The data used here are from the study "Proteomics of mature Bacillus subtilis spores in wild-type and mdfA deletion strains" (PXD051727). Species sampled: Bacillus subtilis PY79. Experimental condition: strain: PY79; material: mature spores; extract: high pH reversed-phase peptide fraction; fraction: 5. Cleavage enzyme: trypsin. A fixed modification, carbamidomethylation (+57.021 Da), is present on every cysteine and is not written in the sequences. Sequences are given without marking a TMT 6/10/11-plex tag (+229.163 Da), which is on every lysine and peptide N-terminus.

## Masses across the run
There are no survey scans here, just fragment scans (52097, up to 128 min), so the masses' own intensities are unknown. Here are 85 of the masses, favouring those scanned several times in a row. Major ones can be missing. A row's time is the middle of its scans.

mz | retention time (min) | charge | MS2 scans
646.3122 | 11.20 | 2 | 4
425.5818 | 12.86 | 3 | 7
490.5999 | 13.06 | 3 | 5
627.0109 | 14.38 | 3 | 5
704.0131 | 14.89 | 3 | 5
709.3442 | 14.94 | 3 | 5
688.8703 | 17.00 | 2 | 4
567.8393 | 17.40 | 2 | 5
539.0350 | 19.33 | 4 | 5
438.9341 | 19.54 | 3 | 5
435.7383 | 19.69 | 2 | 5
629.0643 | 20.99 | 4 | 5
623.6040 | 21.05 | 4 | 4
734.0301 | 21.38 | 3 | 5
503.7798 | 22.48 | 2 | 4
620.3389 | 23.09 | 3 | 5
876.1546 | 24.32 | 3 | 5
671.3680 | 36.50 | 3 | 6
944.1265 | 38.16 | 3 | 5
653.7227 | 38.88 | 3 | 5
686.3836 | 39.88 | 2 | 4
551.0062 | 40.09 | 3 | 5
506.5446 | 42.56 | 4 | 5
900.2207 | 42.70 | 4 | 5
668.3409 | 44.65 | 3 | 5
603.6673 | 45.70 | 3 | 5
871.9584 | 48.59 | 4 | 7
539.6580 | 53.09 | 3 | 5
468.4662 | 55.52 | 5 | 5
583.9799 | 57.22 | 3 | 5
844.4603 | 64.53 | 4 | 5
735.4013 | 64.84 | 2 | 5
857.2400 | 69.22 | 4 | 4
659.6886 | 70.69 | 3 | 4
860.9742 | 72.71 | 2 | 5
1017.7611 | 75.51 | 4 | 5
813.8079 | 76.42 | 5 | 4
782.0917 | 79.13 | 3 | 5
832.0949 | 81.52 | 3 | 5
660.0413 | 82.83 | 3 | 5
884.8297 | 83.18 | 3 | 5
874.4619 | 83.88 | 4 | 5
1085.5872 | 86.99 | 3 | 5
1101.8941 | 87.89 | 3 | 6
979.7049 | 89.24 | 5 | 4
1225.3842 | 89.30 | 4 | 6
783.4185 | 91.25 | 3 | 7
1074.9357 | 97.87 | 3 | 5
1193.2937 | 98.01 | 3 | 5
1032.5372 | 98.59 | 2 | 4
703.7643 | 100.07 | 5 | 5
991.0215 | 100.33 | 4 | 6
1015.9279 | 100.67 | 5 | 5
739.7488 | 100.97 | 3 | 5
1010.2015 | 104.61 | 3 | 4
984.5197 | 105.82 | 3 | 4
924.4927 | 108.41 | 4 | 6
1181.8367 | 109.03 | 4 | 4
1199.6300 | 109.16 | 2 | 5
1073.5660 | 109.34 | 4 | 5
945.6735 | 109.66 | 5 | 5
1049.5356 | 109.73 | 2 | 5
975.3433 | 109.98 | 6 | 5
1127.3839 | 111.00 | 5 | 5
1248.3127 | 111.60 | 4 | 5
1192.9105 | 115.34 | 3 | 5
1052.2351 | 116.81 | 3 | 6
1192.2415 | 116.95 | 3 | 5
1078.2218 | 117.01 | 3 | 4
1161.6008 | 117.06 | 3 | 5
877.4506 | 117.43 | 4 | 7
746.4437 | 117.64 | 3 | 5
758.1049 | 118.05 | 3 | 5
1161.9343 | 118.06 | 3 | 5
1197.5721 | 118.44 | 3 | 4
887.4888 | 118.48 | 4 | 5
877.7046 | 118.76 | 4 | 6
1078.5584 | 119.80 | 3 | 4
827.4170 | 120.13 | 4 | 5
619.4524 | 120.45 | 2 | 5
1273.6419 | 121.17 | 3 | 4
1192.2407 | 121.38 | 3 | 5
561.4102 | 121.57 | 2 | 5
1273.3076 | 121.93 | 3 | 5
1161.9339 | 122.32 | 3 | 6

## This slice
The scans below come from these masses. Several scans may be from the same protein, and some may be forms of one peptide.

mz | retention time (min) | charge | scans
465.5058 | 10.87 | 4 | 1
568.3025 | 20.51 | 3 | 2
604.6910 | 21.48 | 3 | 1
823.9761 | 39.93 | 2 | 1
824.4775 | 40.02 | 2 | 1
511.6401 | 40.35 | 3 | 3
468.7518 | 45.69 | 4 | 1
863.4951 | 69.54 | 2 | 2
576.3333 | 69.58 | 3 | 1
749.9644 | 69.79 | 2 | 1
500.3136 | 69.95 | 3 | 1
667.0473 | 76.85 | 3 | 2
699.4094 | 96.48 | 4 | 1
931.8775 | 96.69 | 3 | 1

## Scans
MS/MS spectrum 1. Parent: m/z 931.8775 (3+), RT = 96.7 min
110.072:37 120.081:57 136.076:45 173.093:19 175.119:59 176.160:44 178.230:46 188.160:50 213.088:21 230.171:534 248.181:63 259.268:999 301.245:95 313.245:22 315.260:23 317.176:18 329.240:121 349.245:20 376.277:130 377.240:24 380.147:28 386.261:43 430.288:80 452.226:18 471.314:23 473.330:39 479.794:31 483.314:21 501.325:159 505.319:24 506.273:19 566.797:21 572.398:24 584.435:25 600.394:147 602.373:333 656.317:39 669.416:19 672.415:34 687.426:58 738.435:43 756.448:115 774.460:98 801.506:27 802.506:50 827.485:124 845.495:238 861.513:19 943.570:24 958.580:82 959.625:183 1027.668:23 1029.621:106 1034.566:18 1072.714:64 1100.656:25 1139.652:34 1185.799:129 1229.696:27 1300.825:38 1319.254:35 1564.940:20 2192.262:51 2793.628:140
Candidate: VTAVSSALAAETYDLIKPEK
Posterior probability: 0.99
Source protein: N-acetyl-alpha-D-glucosaminyl L-malate synthase (bshA, P42982)
Interpreted peaks:
230.171 cleaved tag
602.373 y3
845.495 b7
959.625 y4
501.325 b3
600.394 b4
2793.628 parent
376.277 y1
1185.799 y6
827.485 b7-H2O
329.240 b1
756.448 b6-H2O
1029.621 b9
774.460 b6
301.245 a1
958.580 b8
430.288 b2
1072.714 y5
687.426 b5
2192.262 b17
136.076 imm. Y
473.330 a3
1300.825 y7
380.147 int TYD
1229.696 b11
1100.656 b10
584.435 int LIK
505.319 y2
572.398 a4
471.314 y4-H2O++
483.314 b3-H2O
1564.940 y9
669.416 b5-H2O
173.093 int TA

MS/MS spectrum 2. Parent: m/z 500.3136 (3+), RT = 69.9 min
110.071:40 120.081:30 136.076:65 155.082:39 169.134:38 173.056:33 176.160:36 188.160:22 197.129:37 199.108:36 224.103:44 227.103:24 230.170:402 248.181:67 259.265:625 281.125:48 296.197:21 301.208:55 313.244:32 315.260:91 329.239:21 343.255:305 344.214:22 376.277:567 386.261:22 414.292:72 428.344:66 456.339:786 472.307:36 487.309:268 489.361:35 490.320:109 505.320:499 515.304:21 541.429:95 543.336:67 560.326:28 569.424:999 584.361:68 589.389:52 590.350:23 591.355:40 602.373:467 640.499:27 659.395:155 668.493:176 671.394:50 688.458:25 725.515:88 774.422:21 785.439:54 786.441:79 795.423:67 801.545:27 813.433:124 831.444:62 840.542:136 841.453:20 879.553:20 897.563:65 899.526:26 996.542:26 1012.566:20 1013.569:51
Candidate: LLLVGDGPEK
Posterior probability: 0.99
Source protein: N-acetyl-alpha-D-glucosaminyl L-malate synthase (bshA, P42982)
Interpreted peaks:
569.424 b3
456.339 b2
376.277 y1
505.320 y2
602.373 y3
230.170 cleaved tag
343.255 b1
487.309 y2-H2O
668.493 b4
659.395 y4
840.542 b6
813.433 y6-H2O
541.429 a3
315.260 a1
725.515 b5
584.361 y3-H2O
428.344 a2
897.563 b7
831.444 y6
155.082 int GP
199.108 int PE-CO
173.056 int GD
640.499 a4
227.103 int PE
774.422 y5
879.553 b7-H2O

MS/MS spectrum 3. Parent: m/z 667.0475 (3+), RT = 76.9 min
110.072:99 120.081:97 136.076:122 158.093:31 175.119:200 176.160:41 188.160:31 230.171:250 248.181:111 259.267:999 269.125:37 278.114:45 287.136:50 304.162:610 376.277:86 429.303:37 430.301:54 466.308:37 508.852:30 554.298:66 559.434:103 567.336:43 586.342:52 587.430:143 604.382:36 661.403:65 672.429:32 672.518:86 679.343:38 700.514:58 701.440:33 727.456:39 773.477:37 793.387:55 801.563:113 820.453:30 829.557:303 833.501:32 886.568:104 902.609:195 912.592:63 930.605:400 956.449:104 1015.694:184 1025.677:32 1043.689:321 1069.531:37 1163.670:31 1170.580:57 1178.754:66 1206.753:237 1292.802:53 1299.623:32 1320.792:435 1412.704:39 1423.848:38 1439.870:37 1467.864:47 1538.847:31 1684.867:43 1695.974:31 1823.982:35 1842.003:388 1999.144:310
Candidate: KIETIYNFIDER
Posterior probability: 0.99
Source protein: N-acetyl-alpha-D-glucosaminyl L-malate synthase (bshA, P42982)
Interpreted peaks:
304.162 y2
1320.792 b7
930.605 b4
1043.689 b5
829.557 b3
230.171 cleaved tag
1206.753 b6
175.119 y1
902.609 a4
1015.694 a5
587.430 b1
136.076 imm. Y
801.563 a3
956.449 y7
559.434 a1
120.081 imm. F
672.518 a2
1178.754 a6
912.592 b4-H2O
700.514 b2
1170.580 y9
793.387 y6
1292.802 a7
287.136 y2-NH3
1467.864 b8
278.114 int YN
1412.704 y11
679.343 y5
1069.531 y8
1439.870 a8
1299.623 y10
1025.677 b5-H2O
158.093 y1-NH3
1695.974 b10

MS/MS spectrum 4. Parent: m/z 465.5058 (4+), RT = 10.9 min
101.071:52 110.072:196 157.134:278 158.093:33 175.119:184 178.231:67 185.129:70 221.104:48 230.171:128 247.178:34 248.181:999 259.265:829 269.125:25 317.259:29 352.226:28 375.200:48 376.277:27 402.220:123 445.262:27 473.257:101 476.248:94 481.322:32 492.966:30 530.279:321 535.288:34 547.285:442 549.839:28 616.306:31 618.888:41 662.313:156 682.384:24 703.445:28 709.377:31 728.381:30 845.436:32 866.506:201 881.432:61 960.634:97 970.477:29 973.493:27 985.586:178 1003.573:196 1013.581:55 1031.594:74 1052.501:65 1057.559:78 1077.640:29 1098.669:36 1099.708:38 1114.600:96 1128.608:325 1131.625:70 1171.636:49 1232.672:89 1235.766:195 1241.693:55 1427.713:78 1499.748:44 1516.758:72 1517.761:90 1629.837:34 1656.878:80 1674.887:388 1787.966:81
Candidate: GDAGPTQHYGGGKR
Posterior probability: 0.99
Source protein: Uncharacterized protein YuzL (yuzL, C0H3R0)
Interpreted peaks:
530.279 b4
866.506 y6
1003.573 y7
110.072 imm. H
175.119 y1
230.171 cleaved tag
402.220 b2
473.257 b3
1114.600 y8-NH3
1232.672 y9
1131.625 y8
101.071 imm. Q
158.093 y1-NH3
728.381 b6
703.445 y5
352.226 y5++
445.262 a3

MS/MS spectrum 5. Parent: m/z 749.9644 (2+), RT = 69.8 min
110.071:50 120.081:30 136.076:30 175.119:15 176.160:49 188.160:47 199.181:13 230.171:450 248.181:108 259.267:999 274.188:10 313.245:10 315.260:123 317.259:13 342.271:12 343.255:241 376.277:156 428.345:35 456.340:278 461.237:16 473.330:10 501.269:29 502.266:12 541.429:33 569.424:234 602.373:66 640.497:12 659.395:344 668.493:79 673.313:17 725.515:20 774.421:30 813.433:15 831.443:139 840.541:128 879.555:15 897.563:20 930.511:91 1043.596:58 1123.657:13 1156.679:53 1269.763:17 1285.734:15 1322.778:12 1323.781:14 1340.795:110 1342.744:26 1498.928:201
The same neutral mass as scan 2, in a different charge state and at about the same time. The peaks in common include that scan's b5, b6, b7, y1, y3, y4, y5 and y6.
Candidate: LLLVGDGPEK
Posterior probability: 0.99
Source protein: N-acetyl-alpha-D-glucosaminyl L-malate synthase (bshA, P42982)
Interpreted peaks:
230.171 cleaved tag
659.395 y4
456.340 b2
343.255 b1
569.424 b3
1498.928 parent
376.277 y1
831.443 y6
840.541 b6
315.260 a1
930.511 y7
668.493 b4
602.373 y3
1043.596 y8
1156.679 y9
428.345 a2
541.429 a3
774.421 y5
725.515 b5
897.563 b7
813.433 y6-H2O
879.555 b7-H2O
1123.657 b9
640.497 a4

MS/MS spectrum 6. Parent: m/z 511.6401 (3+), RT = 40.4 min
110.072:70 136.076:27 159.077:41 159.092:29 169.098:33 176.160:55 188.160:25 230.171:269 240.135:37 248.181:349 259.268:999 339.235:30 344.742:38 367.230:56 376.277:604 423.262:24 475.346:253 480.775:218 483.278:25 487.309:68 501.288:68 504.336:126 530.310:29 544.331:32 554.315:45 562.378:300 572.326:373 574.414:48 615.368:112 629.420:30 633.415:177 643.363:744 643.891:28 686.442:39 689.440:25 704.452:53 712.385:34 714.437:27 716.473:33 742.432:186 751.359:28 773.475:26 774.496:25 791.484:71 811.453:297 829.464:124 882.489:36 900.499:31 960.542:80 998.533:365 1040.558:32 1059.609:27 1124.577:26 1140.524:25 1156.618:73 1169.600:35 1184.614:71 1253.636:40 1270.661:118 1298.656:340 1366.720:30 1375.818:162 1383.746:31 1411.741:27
Candidate: PSSAAVSAASVK
Posterior probability: 0.99
Source protein: Uncharacterized protein YuzL (yuzL, C0H3R0)
Interpreted peaks:
643.363 b5
376.277 y1
572.326 b4
562.378 y3
811.453 b7-H2O
230.171 cleaved tag
475.346 y2
742.432 b6
633.415 y4
829.464 b7
615.368 a5
791.484 y6
501.288 b3
704.452 y5
554.315 b4-H2O
159.077 int SA
686.442 y5-H2O
882.489 b8-H2O
544.331 a4
1040.558 b10-H2O
900.499 b8
714.437 a6
773.475 y6-H2O
483.278 b3-H2O

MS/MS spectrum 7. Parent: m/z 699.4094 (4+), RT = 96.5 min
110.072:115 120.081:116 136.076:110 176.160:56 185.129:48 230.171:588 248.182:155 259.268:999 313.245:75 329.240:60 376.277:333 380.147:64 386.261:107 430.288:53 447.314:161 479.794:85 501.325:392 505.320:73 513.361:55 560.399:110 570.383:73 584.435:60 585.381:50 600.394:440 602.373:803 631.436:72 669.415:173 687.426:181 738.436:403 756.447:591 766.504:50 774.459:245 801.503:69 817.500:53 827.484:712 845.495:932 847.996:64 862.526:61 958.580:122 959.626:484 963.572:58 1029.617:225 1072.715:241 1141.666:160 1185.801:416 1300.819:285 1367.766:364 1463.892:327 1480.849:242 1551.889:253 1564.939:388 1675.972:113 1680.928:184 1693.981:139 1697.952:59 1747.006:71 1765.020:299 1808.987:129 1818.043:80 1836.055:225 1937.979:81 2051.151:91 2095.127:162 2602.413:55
Candidate: VTAVSSALAAETYDLIKPEK isolated at M+1
Posterior probability: 0.99
Source protein: N-acetyl-alpha-D-glucosaminyl L-malate synthase (bshA, P42982)
Interpreted peaks:
845.495 b7
602.373 y3
827.484 b7-H2O
756.447 b6-H2O
230.171 cleaved tag
959.626 y4
600.394 b4
1185.801 y6
501.325 b3
1564.939 y9
376.277 y1
1463.892 y8
1765.020 y11
1300.819 y7
774.459 b6
1072.715 y5
1029.617 b9
1836.055 y12
687.426 b5
669.415 b5-H2O
1693.981 y10
958.580 b8
1675.972 y10-H2O
136.076 imm. Y
1818.043 y12-H2O
505.320 y2
1747.006 y11-H2O
380.147 int TYD
329.240 b1
584.435 int LIK
817.500 a7
430.288 b2
185.129 int AL

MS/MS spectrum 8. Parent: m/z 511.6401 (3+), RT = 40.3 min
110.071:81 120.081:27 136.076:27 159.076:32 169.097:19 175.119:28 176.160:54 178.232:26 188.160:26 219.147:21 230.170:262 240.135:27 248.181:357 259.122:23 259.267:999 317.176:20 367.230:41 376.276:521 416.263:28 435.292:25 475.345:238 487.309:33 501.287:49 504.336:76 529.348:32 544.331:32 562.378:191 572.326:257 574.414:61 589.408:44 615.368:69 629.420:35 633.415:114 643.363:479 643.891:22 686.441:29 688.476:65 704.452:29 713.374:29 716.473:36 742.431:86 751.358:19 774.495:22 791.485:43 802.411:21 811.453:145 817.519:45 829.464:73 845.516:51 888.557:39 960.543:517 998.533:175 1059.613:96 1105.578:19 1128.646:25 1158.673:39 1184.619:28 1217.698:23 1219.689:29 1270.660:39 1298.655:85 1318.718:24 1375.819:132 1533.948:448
Same precursor as scan 6 and at about the same time. Shared peaks include that scan's b6, b7, y1, y2, y3, y4, y5 and y6.
Candidate: PSSAAVSAASVK
Posterior probability: 0.99
Source protein: Uncharacterized protein YuzL (yuzL, C0H3R0)
Interpreted peaks:
376.276 y1
643.363 b5
230.170 cleaved tag
572.326 b4
475.345 y2
562.378 y3
811.453 b7-H2O
633.415 y4
742.431 b6
829.464 b7
615.368 a5
501.287 b3
791.485 y6
544.331 a4
686.441 y5-H2O
704.452 y5

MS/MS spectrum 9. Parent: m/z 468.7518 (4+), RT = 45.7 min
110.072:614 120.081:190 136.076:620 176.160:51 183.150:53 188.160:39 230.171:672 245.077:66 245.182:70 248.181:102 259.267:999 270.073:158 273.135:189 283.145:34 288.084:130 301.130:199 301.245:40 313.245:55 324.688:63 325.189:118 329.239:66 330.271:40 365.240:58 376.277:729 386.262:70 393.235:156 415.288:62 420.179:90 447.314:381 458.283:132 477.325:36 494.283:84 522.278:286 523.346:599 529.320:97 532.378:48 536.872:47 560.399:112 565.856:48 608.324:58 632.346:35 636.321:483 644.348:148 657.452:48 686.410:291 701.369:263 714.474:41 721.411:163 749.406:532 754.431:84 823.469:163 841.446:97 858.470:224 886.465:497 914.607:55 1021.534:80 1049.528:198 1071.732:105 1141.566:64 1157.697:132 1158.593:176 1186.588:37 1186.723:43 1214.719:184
Candidate: YENLHYHYFK
Posterior probability: 0.99
Source protein: Uncharacterized protein YqjA (yqjA, P54538)
Interpreted peaks:
376.277 y1
230.171 cleaved tag
136.076 imm. Y
110.072 imm. H
523.346 y2
749.406 b4
886.465 b5
636.321 b3
686.410 y3
522.278 b2
858.470 a5
301.130 int HY
1049.528 b6
120.081 imm. F
273.135 int HY-CO
1158.593 a7
823.469 y4
721.411 a4
393.235 b1
494.283 a2
1021.534 a6
365.240 a1
608.324 a3
1186.588 b7
Looks chimeric with: VEADGVKGPIAK, 4+, precursor 468.54. Ions: y2 447.314, b2 458.283, b3 529.320, y3 560.399, b4 644.348, y4 657.452, b5 701.369, y5 714.474, y6 1071.732, b7 1157.697, b8 1214.719

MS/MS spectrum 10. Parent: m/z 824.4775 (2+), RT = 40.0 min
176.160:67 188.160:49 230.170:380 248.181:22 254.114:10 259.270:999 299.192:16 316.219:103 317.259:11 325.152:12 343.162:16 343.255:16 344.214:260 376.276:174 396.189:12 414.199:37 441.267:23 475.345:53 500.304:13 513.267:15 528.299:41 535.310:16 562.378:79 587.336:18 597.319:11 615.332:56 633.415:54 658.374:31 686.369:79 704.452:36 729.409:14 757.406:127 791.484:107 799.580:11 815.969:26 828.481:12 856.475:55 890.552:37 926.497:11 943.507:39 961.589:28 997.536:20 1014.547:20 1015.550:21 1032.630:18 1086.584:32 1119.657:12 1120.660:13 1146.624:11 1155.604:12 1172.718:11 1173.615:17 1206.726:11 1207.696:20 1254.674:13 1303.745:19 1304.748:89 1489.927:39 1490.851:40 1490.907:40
Candidate: NPSSAAVSAASVK isolated at M+1
Posterior probability: 0.99
Source protein: Uncharacterized protein YuzL (yuzL, C0H3R0)
Interpreted peaks:
230.170 cleaved tag
344.214 b1
376.276 y1
757.406 b6
791.484 y6
316.219 a1
1304.748 y12 13C
686.369 b5
562.378 y3
615.332 b4
856.475 b7
633.415 y4
475.345 y2
528.299 b3
943.507 b8
890.552 y7
414.199 int PSSAA
704.452 y5
658.374 a5
961.589 y8
441.267 b2
1015.550 b9 13C
1014.547 b9
1303.745 y12
587.336 a4
1032.630 y9
343.162 int PSSA
513.267 int PSSAAV
729.409 a6
500.304 a3
1120.660 y10 13C
1119.657 y10
828.481 a7
597.319 b4-H2O

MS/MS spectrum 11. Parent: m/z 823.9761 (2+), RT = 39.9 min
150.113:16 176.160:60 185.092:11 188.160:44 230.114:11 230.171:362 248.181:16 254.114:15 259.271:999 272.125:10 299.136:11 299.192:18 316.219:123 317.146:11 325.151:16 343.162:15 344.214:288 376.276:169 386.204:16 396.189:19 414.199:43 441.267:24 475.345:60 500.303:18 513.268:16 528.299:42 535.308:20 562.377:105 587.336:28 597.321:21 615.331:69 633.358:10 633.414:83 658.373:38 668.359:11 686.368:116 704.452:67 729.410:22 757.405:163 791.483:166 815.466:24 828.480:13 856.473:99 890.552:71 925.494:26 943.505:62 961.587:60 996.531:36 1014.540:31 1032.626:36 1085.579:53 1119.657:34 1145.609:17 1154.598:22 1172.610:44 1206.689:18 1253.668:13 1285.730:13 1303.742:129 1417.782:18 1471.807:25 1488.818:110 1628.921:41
Compared with scan 6, this peptide measures about 114.04 Da heavier. The peaks in common include scan 6's y1, y2, y3, y4, y5 and y6. Moved by the same mass: that scan's b3 to 615.331 (b4 here), b4 to 686.368 (b5 here), b5 to 757.405 (b6 here), b6 to 856.473 (b7 here), b7 to 943.505 (b8 here).
Candidate: NPSSAAVSAASVK
Posterior probability: 0.99
Source protein: Uncharacterized protein YuzL (yuzL, C0H3R0)
Interpreted peaks:
230.171 cleaved tag
344.214 b1
376.276 y1
791.483 y6
757.405 b6
1303.742 y12
316.219 a1
686.368 b5
562.377 y3
856.473 b7
633.414 y4
890.552 y7
615.331 b4
704.452 y5
943.505 b8
961.587 y8
475.345 y2
1085.579 b10
1172.610 b11
414.199 int PSSAA
528.299 b3
658.373 a5
996.531 b9-H2O
1032.626 y9
1119.657 y10
1014.540 b9
587.336 a4
925.494 b8-H2O
815.466 parent-NH3++
441.267 b2
1154.598 b11-H2O
729.410 a6
597.321 b4-H2O
1206.689 y11
500.303 a3
513.268 int PSSAAV
343.162 int PSSA
254.114 int PSS-H2O
828.480 a7
1253.668 b12-H2O
1285.730 y12-H2O
668.359 b5-H2O
317.146 int SSAA
185.092 int PS
230.114 int SAA
272.125 int PSS

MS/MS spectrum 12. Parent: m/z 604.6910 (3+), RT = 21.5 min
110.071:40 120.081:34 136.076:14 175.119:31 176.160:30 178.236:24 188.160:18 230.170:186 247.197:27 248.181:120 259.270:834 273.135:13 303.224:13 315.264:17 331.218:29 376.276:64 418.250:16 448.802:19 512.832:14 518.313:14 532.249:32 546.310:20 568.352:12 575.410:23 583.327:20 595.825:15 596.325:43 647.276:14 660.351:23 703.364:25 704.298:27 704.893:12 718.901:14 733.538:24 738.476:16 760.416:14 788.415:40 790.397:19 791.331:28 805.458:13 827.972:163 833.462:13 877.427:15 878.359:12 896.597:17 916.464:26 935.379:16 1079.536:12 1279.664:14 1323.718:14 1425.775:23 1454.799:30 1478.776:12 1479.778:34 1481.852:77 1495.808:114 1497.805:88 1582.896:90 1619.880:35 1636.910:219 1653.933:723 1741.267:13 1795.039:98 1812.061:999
Candidate: TSQNQQYKK
Posterior probability: 0.90
Source protein: Uncharacterized protein YuzL (yuzL, C0H3R0)
Interpreted peaks:
1812.061 parent
230.170 cleaved tag
1481.852 y8
376.276 y1
788.415 b5
331.218 b1
916.464 b6
733.538 y2
660.351 b4
546.310 b3
448.802 y3++
896.597 y3
418.250 b2
518.313 a3
718.901 b8++
512.832 y4++
760.416 a5
136.076 imm. Y
303.224 a1
1079.536 b7
568.352 y5-NH3++

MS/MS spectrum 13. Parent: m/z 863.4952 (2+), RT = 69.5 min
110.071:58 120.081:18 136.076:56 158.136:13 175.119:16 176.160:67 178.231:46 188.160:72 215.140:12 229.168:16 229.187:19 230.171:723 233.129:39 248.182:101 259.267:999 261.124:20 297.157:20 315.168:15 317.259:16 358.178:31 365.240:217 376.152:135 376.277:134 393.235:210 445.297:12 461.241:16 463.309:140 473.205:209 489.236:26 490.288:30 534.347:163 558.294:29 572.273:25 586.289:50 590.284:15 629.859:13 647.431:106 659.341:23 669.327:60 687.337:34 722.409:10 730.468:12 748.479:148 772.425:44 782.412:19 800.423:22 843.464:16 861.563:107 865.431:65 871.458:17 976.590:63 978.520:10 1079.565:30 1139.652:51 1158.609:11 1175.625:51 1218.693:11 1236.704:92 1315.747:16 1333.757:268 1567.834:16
Candidate: YPPYDLTLASK
Posterior probability: 0.99
Source protein: N-acetyl-alpha-D-glucosaminyl L-malate synthase (bshA, P42982)
Interpreted peaks:
230.171 cleaved tag
1333.757 y10
365.240 a1
393.235 b1
473.205 int PPYD
534.347 y3
748.479 y5
463.309 y2
376.152 int PYD
376.277 y1
861.563 y6
647.431 y4
1236.704 y9
865.431 b5
976.590 y7
136.076 imm. Y
1139.652 y8
586.289 int PPYDL
687.337 int PPYDLT
358.178 int PPY
490.288 b2
1079.565 b7
489.236 int PYDL
1315.747 y10-H2O
590.284 int PYDLT
445.297 y2-H2O
730.468 y5-H2O
1218.693 y9-H2O
978.520 b6

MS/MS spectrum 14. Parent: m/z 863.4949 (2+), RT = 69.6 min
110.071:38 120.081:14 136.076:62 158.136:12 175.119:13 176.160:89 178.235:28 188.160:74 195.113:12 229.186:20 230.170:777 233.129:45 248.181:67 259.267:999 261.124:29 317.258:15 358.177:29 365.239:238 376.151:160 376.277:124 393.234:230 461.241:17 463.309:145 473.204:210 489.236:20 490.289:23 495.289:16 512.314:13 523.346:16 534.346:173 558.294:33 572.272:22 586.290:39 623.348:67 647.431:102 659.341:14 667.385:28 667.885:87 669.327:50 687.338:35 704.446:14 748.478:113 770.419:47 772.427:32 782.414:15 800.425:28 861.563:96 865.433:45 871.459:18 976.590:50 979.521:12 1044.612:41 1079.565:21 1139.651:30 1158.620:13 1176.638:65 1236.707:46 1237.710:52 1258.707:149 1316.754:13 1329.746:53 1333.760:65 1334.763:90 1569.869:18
Same precursor as scan 13 and at about the same time. The peaks in common include scan 13's y3, y4, y5, y6, y7, y8, y9 and y10.
Candidate: YPPYDLTLASK
Posterior probability: 0.99
Source protein: N-acetyl-alpha-D-glucosaminyl L-malate synthase (bshA, P42982)
Interpreted peaks:
230.170 cleaved tag
365.239 a1
393.234 b1
473.204 int PPYD
534.346 y3
376.151 int PYD
463.309 y2
376.277 y1
748.478 y5
647.431 y4
861.563 y6
1334.763 y10 13C
1333.760 y10
136.076 imm. Y
1237.710 y9 13C
976.590 y7
1236.707 y9
865.433 b5
586.290 int PPYDL
687.338 int PPYDLT
1139.651 y8
358.177 int PPY
667.385 y10++
490.289 b2
1079.565 b7
489.236 int PYDL

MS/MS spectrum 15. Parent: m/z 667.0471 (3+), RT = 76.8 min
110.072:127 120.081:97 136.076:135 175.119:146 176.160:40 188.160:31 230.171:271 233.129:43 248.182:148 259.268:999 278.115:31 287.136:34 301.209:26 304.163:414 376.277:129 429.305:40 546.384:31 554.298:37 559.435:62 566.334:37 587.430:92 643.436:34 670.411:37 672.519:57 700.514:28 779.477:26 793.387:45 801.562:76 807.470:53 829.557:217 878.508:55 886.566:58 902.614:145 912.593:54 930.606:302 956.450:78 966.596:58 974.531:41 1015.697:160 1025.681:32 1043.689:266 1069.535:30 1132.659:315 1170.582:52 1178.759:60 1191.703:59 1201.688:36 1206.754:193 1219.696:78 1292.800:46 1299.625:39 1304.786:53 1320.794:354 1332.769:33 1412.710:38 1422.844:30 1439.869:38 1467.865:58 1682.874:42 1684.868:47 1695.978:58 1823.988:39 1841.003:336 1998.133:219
The same precursor as scan 3 and at about the same time. Recurring here: scan 3's y1, y2, y6, y7, y8, y9, y10 and y11.
Candidate: KIETIYNFIDER
Posterior probability: 0.99
Source protein: N-acetyl-alpha-D-glucosaminyl L-malate synthase (bshA, P42982)
Interpreted peaks:
304.163 y2
1320.794 b7
930.606 b4
230.171 cleaved tag
1043.689 b5
829.557 b3
1206.754 b6
1015.697 a5
175.119 y1
902.614 a4
136.076 imm. Y
120.081 imm. F
587.430 b1
956.450 y7
801.562 a3
559.435 a1
1178.759 a6
1695.978 b10
1467.865 b8
672.519 a2
912.593 b4-H2O
1170.582 y9
1292.800 a7
793.387 y6
1299.625 y10
1412.710 y11
1439.869 a8
287.136 y2-NH3
1025.681 b5-H2O
278.115 int YN
1069.535 y8
700.514 b2

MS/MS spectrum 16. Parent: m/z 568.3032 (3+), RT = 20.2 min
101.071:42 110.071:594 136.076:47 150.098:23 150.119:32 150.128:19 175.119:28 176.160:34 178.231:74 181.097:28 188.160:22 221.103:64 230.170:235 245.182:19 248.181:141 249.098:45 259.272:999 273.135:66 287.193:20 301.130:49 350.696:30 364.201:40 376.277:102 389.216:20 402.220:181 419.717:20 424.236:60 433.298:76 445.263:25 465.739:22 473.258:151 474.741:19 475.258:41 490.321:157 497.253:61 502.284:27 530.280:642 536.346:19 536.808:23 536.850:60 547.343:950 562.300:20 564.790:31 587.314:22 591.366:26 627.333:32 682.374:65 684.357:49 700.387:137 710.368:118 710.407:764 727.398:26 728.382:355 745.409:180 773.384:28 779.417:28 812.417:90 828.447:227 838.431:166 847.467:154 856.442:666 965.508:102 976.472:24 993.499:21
Against scan 4, the neutral mass is about 156.11 Da lighter. The peaks in common include that scan's b2, b3, b4 and b6. Moved by the same mass: scan 4's y5 to 547.343 (y4 here), y6 to 710.407 (y5 here), y7 to 847.467 (y6 here).
Candidate: GDAGPTQHYGGGK
Posterior probability: 0.99
Source protein: Uncharacterized protein YuzL (yuzL, C0H3R0)
Interpreted peaks:
547.343 y4
710.407 y5
856.442 b7
530.280 b4
110.071 imm. H
728.382 b6
230.170 cleaved tag
828.447 a7
402.220 b2
838.431 b7-H2O
490.321 y3
847.467 y6
473.258 b3
700.387 a6
710.368 b6-H2O
376.277 y1
965.508 a8
433.298 y2
273.135 int HY-CO
497.253 b8++
424.236 y6++
301.130 int HY
136.076 imm. Y
101.071 imm. Q
627.333 b5
502.284 a4
445.263 a3
976.472 b8-NH3
587.314 y9++
993.499 b8
562.300 parent-H2O+++
287.193 b1

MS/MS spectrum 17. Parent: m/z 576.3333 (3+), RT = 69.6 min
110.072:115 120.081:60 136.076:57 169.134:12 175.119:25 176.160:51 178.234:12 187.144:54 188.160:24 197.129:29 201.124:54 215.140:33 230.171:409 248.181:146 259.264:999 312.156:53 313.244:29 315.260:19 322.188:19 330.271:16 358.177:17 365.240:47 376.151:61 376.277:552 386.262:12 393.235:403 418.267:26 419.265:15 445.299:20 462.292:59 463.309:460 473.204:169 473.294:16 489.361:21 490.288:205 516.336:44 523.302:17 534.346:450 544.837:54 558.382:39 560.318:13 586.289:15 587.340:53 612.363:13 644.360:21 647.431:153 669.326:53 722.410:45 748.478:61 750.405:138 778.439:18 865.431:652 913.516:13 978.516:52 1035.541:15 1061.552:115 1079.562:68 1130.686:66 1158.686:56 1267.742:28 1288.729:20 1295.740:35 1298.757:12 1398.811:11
Candidate: YPPYDLTLASK isolated at M+1
Posterior probability: 0.99
Source protein: N-acetyl-alpha-D-glucosaminyl L-malate synthase (bshA, P42982)
Interpreted peaks:
865.431 b5
376.277 y1
463.309 y2
534.346 y3
230.171 cleaved tag
393.235 b1
490.288 b2
473.204 int PPYD
647.431 y4
750.405 b4
1061.552 b7-H2O
1079.562 b7
748.478 y5
376.151 int PYD
462.292 a2
136.076 imm. Y
187.144 int LT-CO
587.340 b3
978.516 b6
365.240 a1
722.410 a4
516.336 y3-H2O
215.140 int LT
197.129 int LT-H2O
445.299 y2-H2O
358.177 int PPY
586.289 int PPYDL

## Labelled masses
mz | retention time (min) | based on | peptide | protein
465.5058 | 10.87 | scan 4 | GDAGPTQHYGGGKR | yuzL
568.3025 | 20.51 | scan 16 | GDAGPTQHYGGGK | yuzL
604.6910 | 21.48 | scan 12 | TSQNQQYKK | yuzL
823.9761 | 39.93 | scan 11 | NPSSAAVSAASVK | yuzL
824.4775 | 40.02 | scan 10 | NPSSAAVSAASVK isolated at M+1 | yuzL
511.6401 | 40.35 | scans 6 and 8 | PSSAAVSAASVK | yuzL
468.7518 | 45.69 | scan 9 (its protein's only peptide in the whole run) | YENLHYHYFK | yqjA (rests on one peptide)
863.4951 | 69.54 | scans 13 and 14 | YPPYDLTLASK | bshA
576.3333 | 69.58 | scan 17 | YPPYDLTLASK isolated at M+1 | bshA
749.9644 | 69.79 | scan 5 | LLLVGDGPEK | bshA
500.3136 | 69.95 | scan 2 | LLLVGDGPEK | bshA
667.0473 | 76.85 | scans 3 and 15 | KIETIYNFIDER | bshA
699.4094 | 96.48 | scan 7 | VTAVSSALAAETYDLIKPEK isolated at M+1 | bshA
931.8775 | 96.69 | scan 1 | VTAVSSALAAETYDLIKPEK | bshA

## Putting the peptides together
- Scans 1, 2, 3, 5, 7, 13, 14, 15 and 17: 4 peptides of N-acetyl-alpha-D-glucosaminyl L-malate synthase (bshA, P42982). These scans cover residues 68-78, 148-179 and 232-241 of its 377 residues.
- Scans 4, 6, 8, 10, 11, 12 and 16: 5 peptides of Uncharacterized protein YuzL (yuzL, C0H3R0). These scans cover residues 7-42 of its 48 residues.